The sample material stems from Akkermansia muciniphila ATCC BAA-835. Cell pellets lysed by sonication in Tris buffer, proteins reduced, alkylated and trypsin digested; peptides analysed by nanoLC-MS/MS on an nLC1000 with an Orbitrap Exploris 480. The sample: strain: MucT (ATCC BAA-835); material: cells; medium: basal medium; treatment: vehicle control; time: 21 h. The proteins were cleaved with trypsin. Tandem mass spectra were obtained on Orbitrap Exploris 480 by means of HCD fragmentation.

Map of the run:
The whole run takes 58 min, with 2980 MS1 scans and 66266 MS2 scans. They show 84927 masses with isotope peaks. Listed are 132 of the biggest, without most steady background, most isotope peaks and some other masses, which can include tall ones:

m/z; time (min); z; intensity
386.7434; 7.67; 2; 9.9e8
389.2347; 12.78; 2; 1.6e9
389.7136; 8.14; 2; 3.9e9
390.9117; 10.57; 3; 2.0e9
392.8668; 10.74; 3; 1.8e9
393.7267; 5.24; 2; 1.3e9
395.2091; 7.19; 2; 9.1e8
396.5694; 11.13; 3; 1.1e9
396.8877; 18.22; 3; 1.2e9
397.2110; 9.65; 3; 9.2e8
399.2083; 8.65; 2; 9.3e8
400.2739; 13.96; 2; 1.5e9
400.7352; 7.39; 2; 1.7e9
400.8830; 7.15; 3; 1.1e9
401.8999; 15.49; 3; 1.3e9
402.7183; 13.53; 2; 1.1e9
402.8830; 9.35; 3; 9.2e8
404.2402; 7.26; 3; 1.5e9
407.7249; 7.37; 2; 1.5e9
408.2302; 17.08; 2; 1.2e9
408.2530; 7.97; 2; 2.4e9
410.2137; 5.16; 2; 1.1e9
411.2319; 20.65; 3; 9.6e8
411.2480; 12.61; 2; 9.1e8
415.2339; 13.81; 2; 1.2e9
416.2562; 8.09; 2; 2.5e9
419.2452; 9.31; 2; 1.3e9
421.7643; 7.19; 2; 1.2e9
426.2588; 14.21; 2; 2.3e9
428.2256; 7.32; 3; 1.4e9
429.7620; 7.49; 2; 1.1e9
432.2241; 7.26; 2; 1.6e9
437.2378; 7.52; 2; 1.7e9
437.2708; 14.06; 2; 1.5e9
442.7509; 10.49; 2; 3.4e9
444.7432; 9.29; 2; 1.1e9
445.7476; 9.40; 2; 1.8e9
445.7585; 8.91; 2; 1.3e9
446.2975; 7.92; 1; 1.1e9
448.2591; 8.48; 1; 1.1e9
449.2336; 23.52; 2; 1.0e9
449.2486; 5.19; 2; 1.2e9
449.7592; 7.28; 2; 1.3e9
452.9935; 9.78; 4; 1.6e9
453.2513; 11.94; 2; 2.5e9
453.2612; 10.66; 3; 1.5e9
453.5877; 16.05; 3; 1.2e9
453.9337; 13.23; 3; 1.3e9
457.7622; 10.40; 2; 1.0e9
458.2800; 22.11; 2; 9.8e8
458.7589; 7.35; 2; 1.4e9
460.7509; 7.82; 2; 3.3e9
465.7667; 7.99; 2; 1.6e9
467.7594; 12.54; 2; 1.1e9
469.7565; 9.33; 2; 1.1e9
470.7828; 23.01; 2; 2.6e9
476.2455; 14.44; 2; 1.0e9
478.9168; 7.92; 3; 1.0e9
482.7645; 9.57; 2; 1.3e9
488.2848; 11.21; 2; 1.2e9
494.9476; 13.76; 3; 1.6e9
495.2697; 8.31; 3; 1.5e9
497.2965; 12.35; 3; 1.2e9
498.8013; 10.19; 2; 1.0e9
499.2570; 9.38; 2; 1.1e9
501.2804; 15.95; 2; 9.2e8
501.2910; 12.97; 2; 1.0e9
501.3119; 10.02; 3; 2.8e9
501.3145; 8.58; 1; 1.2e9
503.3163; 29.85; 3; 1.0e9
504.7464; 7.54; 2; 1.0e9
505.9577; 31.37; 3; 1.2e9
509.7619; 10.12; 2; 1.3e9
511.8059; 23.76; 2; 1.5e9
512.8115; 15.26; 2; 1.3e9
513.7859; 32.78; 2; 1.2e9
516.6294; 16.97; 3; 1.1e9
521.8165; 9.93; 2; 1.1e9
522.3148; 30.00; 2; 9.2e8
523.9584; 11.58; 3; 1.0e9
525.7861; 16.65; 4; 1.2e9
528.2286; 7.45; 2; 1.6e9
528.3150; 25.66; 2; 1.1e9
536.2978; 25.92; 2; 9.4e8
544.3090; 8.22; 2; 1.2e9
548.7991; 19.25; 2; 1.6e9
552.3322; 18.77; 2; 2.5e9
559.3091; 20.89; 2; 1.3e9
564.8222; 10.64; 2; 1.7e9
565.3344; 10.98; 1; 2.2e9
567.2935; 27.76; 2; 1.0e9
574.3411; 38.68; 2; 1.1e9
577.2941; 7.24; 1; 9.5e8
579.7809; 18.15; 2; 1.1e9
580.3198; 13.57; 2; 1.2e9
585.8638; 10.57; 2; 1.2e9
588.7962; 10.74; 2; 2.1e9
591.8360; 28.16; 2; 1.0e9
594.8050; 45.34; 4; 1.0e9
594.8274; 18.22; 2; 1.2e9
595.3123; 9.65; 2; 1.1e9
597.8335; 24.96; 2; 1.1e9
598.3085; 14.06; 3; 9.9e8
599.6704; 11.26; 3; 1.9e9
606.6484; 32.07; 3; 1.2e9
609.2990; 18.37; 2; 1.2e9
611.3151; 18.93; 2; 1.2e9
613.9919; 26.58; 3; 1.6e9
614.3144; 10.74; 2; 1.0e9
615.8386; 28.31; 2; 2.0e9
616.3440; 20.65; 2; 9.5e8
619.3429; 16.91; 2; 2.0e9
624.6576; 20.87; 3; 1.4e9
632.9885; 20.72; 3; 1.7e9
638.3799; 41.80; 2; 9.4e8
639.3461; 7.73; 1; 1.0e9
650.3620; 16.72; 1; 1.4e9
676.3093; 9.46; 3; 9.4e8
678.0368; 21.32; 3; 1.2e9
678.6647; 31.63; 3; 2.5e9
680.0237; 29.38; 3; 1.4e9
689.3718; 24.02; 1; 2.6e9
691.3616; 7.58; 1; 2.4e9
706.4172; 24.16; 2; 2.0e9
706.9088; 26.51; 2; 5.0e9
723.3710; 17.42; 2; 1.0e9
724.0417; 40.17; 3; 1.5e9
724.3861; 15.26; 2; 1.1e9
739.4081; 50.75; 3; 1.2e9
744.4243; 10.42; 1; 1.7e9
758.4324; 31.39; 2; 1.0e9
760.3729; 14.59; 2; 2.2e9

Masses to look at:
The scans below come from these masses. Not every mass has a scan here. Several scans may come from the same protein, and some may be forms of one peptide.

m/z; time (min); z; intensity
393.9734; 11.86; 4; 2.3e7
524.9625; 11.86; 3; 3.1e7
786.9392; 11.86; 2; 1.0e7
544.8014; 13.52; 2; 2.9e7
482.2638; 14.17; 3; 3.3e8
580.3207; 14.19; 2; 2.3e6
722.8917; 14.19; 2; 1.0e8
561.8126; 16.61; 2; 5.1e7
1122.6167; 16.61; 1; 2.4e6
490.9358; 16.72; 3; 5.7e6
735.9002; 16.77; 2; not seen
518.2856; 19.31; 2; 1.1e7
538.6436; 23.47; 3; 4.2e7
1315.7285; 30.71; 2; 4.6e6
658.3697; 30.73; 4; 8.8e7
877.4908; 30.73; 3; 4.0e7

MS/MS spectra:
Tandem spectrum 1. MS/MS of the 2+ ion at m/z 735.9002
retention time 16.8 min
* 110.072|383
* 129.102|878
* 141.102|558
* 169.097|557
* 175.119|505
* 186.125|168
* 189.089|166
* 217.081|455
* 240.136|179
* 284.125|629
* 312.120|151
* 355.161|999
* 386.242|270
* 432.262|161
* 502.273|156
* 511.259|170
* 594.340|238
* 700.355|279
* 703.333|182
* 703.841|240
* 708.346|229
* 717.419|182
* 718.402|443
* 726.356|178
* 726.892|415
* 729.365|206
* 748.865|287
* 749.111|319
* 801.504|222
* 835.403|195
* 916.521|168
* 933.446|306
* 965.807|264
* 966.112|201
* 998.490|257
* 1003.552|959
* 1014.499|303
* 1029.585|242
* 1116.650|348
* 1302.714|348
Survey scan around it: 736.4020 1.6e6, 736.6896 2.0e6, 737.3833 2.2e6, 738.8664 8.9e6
Plausible peptides:
#1 [Delta:H(2)C(2)]-AADALSDQLKKER (80%)
Source protein: Thioredoxin domain (Amuc_0147, B2ULU7), if the peptide is right
Assignments: 175.119 [y1], 432.262 [y3], 801.504 [y6], 916.521 [y7], 1003.552 [y8], 502.273 [y8++], 1116.650 [y9], 594.340 [y10++], 1302.714 [y11], 169.097 [b2], 284.125 [b3], 355.161 [b4], 141.102 [a2], 726.892 [prec-H2O++], 386.242 [KKE internal]

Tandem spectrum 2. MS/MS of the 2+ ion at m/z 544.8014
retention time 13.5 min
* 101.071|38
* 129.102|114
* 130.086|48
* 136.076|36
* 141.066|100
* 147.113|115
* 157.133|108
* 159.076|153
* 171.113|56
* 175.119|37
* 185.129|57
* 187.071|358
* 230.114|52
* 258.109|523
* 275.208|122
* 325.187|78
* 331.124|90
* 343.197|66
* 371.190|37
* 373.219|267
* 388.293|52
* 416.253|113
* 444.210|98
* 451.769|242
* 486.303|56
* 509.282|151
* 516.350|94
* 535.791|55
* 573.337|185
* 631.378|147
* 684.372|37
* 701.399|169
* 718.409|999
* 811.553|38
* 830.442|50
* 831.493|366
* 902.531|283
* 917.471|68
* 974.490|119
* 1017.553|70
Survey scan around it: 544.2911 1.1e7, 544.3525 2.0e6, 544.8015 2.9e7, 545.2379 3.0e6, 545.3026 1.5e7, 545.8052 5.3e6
Plausible peptides:
#1 ADALSDQLKK (99%)
Source protein: Thioredoxin domain (Amuc_0147, B2ULU7)
Assignments: 147.113 [y1], 275.208 [y2], 388.293 [y3], 516.350 [y4], 631.378 [y5], 718.409 [y6], 831.493 [y7], 416.253 [y7++], 902.531 [y8], 451.769 [y8++], 1017.553 [y9], 509.282 [y9++], 187.071 [b2], 258.109 [b3], 371.190 [b4], 129.102 [y1-H2O], 130.086 [y1-NH3], 159.076 [a2], 230.114 [a3], 343.197 [a4], 535.791 [prec-H2O++], 157.133 [AL-CO internal], 185.129 [AL internal], 331.124 [SDQ internal], 444.210 [LSDQ internal], 101.071 [immonium Q]

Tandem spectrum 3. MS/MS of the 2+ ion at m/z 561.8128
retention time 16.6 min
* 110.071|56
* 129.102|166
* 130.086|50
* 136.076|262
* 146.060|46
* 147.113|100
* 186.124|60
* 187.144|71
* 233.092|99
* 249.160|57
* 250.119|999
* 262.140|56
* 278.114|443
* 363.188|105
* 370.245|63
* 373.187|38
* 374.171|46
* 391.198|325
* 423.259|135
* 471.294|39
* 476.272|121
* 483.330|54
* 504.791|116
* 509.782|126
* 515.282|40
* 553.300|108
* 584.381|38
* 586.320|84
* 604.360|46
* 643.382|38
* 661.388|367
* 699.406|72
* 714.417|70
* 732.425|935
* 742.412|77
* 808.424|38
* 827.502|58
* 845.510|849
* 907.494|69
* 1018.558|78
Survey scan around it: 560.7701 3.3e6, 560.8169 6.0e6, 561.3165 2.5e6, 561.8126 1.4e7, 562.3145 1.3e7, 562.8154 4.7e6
Plausible peptides:
#1 NYLAGKLTDK (99%)
Source protein: Thioredoxin domain (Amuc_0147, B2ULU7)
Assignments: 147.113 [y1], 262.140 [y2], 363.188 [y3], 476.272 [y4], 661.388 [y6], 732.425 [y7], 845.510 [y8], 423.259 [y8++], 504.791 [y9++], 278.114 [b2], 391.198 [b3], 129.102 [y1-H2O], 130.086 [y1-NH3], 643.382 [y6-H2O], 714.417 [y7-H2O], 827.502 [y8-H2O], 373.187 [b3-H2O], 374.171 [b3-NH3], 250.119 [a2], 553.300 [prec-NH3++], 186.124 [GK internal], 370.245 [LAGK internal], 136.076 [immonium Y]

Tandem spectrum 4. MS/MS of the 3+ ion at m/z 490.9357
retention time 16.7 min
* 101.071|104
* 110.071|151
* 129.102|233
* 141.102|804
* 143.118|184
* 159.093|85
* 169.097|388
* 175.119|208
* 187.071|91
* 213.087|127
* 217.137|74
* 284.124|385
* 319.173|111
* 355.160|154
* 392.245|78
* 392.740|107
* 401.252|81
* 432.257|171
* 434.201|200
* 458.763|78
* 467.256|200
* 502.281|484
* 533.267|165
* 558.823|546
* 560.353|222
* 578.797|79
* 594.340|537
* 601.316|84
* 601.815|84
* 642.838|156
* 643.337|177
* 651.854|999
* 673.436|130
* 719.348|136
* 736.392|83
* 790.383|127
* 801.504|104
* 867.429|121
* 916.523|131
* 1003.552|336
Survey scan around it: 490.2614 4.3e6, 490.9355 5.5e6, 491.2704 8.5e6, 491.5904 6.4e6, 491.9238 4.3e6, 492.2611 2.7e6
Plausible peptides:
#1 [Delta:H(2)C(2)]-AADALSDQLKKER (80%)
Source protein: Thioredoxin domain (Amuc_0147, B2ULU7), if the peptide is right
Assignments: 175.119 [y1], 432.257 [y3], 560.353 [y4], 673.436 [y5], 401.252 [y6++], 916.523 [y7], 458.763 [y7++], 1003.552 [y8], 502.281 [y8++], 558.823 [y9++], 594.340 [y10++], 651.854 [y11++], 169.097 [b2], 284.124 [b3], 355.160 [b4], 392.245 [y6-H2O++], 392.740 [y6-NH3++], 643.337 [y11-NH3++], 141.102 [a2], 187.071 [AD internal], 101.071 [immonium Q]

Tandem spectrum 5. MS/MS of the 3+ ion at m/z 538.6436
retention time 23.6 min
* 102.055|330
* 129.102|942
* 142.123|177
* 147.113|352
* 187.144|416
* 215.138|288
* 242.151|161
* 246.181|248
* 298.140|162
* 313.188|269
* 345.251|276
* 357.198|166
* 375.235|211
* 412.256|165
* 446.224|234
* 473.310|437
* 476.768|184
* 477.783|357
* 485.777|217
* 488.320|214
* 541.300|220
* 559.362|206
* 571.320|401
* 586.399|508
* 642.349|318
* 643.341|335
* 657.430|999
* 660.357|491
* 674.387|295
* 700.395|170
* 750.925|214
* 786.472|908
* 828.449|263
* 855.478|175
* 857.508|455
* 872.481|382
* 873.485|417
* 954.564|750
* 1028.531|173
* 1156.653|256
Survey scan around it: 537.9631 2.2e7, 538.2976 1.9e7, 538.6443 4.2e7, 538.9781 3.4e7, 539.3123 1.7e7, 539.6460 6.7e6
Plausible peptides:
#1 LTDKTTPAEALQVVK (99%)
Source protein: Thioredoxin domain (Amuc_0147, B2ULU7)
Assignments: 147.113 [y1], 246.181 [y2], 345.251 [y3], 473.310 [y4], 586.399 [y5], 657.430 [y6], 786.472 [y7], 857.508 [y8], 954.564 [y9], 477.783 [y9++], 1156.653 [y11], 700.395 [y13++], 750.925 [y14++], 215.138 [b2], 660.357 [b6], 828.449 [b8], 1028.531 [b10], 129.102 [y1-H2O], 541.300 [b5-H2O], 642.349 [b6-H2O], 187.144 [a2], 242.151 [LQ internal], 298.140 [PAE internal], 313.188 [ALQ internal], 412.256 [ALQV internal], 446.224 [TDKT internal], 102.055 [immonium E]

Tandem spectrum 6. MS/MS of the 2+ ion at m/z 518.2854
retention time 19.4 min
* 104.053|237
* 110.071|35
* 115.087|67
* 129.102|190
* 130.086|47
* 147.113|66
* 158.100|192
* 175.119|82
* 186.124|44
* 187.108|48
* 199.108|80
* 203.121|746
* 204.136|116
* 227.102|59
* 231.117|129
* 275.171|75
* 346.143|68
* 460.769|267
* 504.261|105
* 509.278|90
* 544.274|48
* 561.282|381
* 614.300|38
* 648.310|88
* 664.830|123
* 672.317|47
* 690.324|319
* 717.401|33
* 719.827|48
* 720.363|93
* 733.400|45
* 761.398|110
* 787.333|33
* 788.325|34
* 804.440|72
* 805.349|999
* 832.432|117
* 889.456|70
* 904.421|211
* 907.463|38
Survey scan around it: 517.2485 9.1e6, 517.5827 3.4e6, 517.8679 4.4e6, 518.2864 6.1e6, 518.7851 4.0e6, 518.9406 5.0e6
Plausible peptides:
#1 DVRNYLAGK (99%)
Source protein: Thioredoxin domain (Amuc_0147, B2ULU7)
Assignments: 147.113 [y1], 204.136 [y2], 275.171 [y3], 460.769 [y8++], 648.310 [b5], 761.398 [b6], 832.432 [b7], 889.456 [b8], 129.102 [y1-H2O], 130.086 [y1-NH3], 186.124 [y2-H2O], 804.440 [y7-NH3], 187.108 [a2], 733.400 [a6], 509.278 [prec-H2O++]

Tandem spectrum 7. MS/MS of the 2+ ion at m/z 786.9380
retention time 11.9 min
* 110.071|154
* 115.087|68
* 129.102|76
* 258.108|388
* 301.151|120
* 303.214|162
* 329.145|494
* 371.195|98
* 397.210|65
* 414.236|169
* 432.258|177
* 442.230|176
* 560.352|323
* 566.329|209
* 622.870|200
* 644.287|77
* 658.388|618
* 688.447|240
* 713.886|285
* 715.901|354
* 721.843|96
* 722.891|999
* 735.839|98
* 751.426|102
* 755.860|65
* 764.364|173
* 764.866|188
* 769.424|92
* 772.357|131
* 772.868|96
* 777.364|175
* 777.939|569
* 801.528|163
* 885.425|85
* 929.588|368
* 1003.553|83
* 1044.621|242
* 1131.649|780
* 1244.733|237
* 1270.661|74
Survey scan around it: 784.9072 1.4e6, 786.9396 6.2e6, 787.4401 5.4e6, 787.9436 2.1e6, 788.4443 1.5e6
Plausible peptides:
#1 AADALSDQLKKERK (99%)
Source protein: Thioredoxin domain (Amuc_0147, B2ULU7)
Assignments: 303.214 [y2], 432.258 [y3], 560.352 [y4], 688.447 [y5], 801.528 [y6], 929.588 [y7], 1044.621 [y8], 1131.649 [y9], 566.329 [y9++], 1244.733 [y10], 622.870 [y10++], 658.388 [y11++], 715.901 [y12++], 751.426 [y13++], 258.108 [b3], 329.145 [b4], 442.230 [b5], 644.287 [b7], 885.425 [b9], 1270.661 [b12], 713.886 [b13++], 129.102 [y1-H2O], 115.087 [a2], 301.151 [a4], 414.236 [a5], 777.939 [prec-H2O++], 371.195 [ADAL internal]

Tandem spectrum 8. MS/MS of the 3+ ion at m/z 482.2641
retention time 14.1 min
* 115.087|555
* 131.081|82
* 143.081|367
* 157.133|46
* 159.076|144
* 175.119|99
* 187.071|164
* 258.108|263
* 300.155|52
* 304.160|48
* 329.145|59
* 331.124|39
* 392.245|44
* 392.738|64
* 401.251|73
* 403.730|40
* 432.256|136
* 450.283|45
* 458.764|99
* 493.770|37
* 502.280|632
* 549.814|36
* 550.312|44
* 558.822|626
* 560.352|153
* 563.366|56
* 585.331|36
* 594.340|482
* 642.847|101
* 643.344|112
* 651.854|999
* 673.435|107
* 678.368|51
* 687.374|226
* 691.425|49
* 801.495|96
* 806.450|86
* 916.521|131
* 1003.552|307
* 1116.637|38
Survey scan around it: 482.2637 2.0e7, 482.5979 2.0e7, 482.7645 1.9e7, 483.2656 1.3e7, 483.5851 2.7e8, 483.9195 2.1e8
Against scan 7, the neutral mass is about 128.09 Da lighter. Recurring here: that scan's b3 and b4. Moved by the same mass: scan 7's y2 to 175.119 (y1 here), y3 to 304.160 (y2 here), y4 to 432.256 (y3 here), y5 to 560.352 (y4 here), y6 to 673.435 (y5 here).
Plausible peptides:
#1 AADALSDQLKKER (99%)
Source protein: Thioredoxin domain (Amuc_0147, B2ULU7)
Assignments: 175.119 [y1], 304.160 [y2], 432.256 [y3], 560.352 [y4], 673.435 [y5], 801.495 [y6], 401.251 [y6++], 916.521 [y7], 458.764 [y7++], 1003.552 [y8], 502.280 [y8++], 1116.637 [y9], 558.822 [y9++], 594.340 [y10++], 651.854 [y11++], 687.374 [y12++], 143.081 [b2], 258.108 [b3], 329.145 [b4], 392.245 [y6-H2O++], 392.738 [y6-NH3++], 493.770 [y8-NH3++], 549.814 [y9-H2O++], 550.312 [y9-NH3++], 585.331 [y10-H2O++], 642.847 [y11-H2O++], 643.344 [y11-NH3++], 678.368 [y12-H2O++], 115.087 [a2], 187.071 [AD internal], 300.155 [DAL internal], 331.124 [SDQ internal]
Further peaks fit a co-eluting peptide: SADQLFRK [z=2] - 159.076 [b2], 450.283 [y3], 563.366 [y4], 691.425 [y5], 806.450 [y6]

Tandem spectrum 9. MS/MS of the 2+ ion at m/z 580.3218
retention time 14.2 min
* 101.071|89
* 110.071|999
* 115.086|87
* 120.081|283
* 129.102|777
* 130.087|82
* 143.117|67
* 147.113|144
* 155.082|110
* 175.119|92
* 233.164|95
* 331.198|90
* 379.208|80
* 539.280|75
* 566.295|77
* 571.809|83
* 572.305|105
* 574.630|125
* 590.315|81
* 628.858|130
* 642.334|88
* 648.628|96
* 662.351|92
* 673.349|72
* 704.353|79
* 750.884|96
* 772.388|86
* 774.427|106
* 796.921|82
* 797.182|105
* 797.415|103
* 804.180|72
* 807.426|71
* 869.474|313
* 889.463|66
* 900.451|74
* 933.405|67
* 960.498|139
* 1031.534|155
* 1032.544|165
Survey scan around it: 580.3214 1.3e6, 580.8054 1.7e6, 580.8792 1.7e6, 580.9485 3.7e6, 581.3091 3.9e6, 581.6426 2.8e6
Plausible peptides:
#1 KAADALSDQLK (99%)
Source protein: Thioredoxin domain (Amuc_0147, B2ULU7)
Assignments: 147.113 [y1], 590.315 [y5], 774.427 [y7], 889.463 [y8], 960.498 [y9], 1031.534 [y10], 772.388 [b8], 900.451 [b9], 129.102 [y1-H2O], 130.087 [y1-NH3], 572.305 [y5-H2O], 379.208 [y7-NH3++], 571.809 [prec-NH3++], 101.071 [immonium Q], 1032.544 [y10 M+1]

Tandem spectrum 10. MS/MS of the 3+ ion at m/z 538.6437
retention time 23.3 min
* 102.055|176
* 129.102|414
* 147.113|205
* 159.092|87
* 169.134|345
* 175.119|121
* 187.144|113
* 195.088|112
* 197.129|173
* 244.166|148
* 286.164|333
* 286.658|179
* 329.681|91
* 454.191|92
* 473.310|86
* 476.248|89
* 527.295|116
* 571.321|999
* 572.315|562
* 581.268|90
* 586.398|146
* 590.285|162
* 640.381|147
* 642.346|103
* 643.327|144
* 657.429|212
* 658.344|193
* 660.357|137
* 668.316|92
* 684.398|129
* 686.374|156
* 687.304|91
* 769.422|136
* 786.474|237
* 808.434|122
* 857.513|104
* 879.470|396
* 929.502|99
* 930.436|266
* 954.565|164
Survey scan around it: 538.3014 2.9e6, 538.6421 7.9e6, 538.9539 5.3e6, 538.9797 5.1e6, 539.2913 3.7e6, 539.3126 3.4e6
The same precursor as scan 5 and at about the same time. Shared peaks include scan 5's b6, y1, y4, y5, y6, y7, y8 and y9.
Plausible peptides:
#1 LTDKTTPAEALQVVK (99%)
Source protein: Thioredoxin domain (Amuc_0147, B2ULU7)
Assignments: 147.113 [y1], 473.310 [y4], 586.398 [y5], 657.429 [y6], 786.474 [y7], 857.513 [y8], 954.565 [y9], 660.357 [b6], 129.102 [y1-H2O], 197.129 [b2-H2O], 642.346 [b6-H2O], 643.327 [b6-NH3], 187.144 [a2], 102.055 [immonium E]

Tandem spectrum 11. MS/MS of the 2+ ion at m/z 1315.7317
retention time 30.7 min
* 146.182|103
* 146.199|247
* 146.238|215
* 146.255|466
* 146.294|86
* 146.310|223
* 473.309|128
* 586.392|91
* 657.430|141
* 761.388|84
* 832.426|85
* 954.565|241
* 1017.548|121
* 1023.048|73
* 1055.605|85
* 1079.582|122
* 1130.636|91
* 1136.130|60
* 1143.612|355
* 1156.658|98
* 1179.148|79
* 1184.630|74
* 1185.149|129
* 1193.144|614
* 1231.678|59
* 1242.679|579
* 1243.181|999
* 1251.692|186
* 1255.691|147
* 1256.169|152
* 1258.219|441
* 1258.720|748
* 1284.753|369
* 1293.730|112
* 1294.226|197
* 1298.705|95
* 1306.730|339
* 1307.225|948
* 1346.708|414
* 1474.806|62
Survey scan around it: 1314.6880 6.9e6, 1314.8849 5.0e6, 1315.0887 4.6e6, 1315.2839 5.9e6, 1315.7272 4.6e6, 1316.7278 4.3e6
Relative to scan 10, this peptide measures about 1016.54 Da heavier. Shared peaks include that scan's y4, y5, y6 and y9.
Plausible peptides:
#1 DVRNYLAGKLTDKTTPAEALQVVK (99%)
Source protein: Thioredoxin domain (Amuc_0147, B2ULU7)
Assignments: 473.309 [y4], 586.392 [y5], 657.430 [y6], 954.565 [y9], 1055.605 [y10], 1156.658 [y11], 1284.753 [y12], 1258.219 [y23++], 761.388 [b6], 832.426 [b7], 1017.548 [b9], 1130.636 [b10], 1231.678 [b11], 1346.708 [b12], 1474.806 [b13], 1023.048 [b19++], 1079.582 [b20++], 1143.612 [b21++], 1193.144 [b22++], 1242.679 [b23++], 1184.630 [b22-NH3++], 1306.730 [prec-H2O++], 1307.225 [prec-NH3++], 1243.181 [b23++ M+1], 1258.720 [y23++ M+1]

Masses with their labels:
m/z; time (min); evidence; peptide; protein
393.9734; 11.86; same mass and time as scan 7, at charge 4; AADALSDQLKKERK; Thioredoxin domain (B2ULU7)
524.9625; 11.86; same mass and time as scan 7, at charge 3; AADALSDQLKKERK; Thioredoxin domain (B2ULU7)
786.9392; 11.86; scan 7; AADALSDQLKKERK; Thioredoxin domain (B2ULU7)
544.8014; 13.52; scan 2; ADALSDQLKK; Thioredoxin domain (B2ULU7)
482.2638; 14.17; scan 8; AADALSDQLKKER; Thioredoxin domain (B2ULU7)
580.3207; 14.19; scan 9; KAADALSDQLK; Thioredoxin domain (B2ULU7)
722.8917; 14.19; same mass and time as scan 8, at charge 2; AADALSDQLKKER; Thioredoxin domain (B2ULU7)
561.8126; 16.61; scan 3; NYLAGKLTDK; Thioredoxin domain (B2ULU7)
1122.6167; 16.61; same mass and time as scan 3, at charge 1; NYLAGKLTDK; Thioredoxin domain (B2ULU7)
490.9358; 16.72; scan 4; [Delta:H(2)C(2)]-AADALSDQLKKER (uncertain); Thioredoxin domain (B2ULU7), if the peptide is right
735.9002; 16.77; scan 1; [Delta:H(2)C(2)]-AADALSDQLKKER (uncertain); Thioredoxin domain (B2ULU7), if the peptide is right
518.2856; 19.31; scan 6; DVRNYLAGK; Thioredoxin domain (B2ULU7)
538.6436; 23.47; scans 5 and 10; LTDKTTPAEALQVVK; Thioredoxin domain (B2ULU7)
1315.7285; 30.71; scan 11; DVRNYLAGKLTDKTTPAEALQVVK; Thioredoxin domain (B2ULU7)
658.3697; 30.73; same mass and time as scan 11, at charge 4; DVRNYLAGKLTDKTTPAEALQVVK; Thioredoxin domain (B2ULU7)
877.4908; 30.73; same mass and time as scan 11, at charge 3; DVRNYLAGKLTDKTTPAEALQVVK; Thioredoxin domain (B2ULU7)

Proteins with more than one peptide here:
- Scans 2, 3, 5, 6, 7, 8, 9, 10 and 11: 8 peptides of Thioredoxin domain (Amuc_0147, B2ULU7). These scans cover residues 202-240 of its 321 residues. Scans 1 and 4 may belong here too.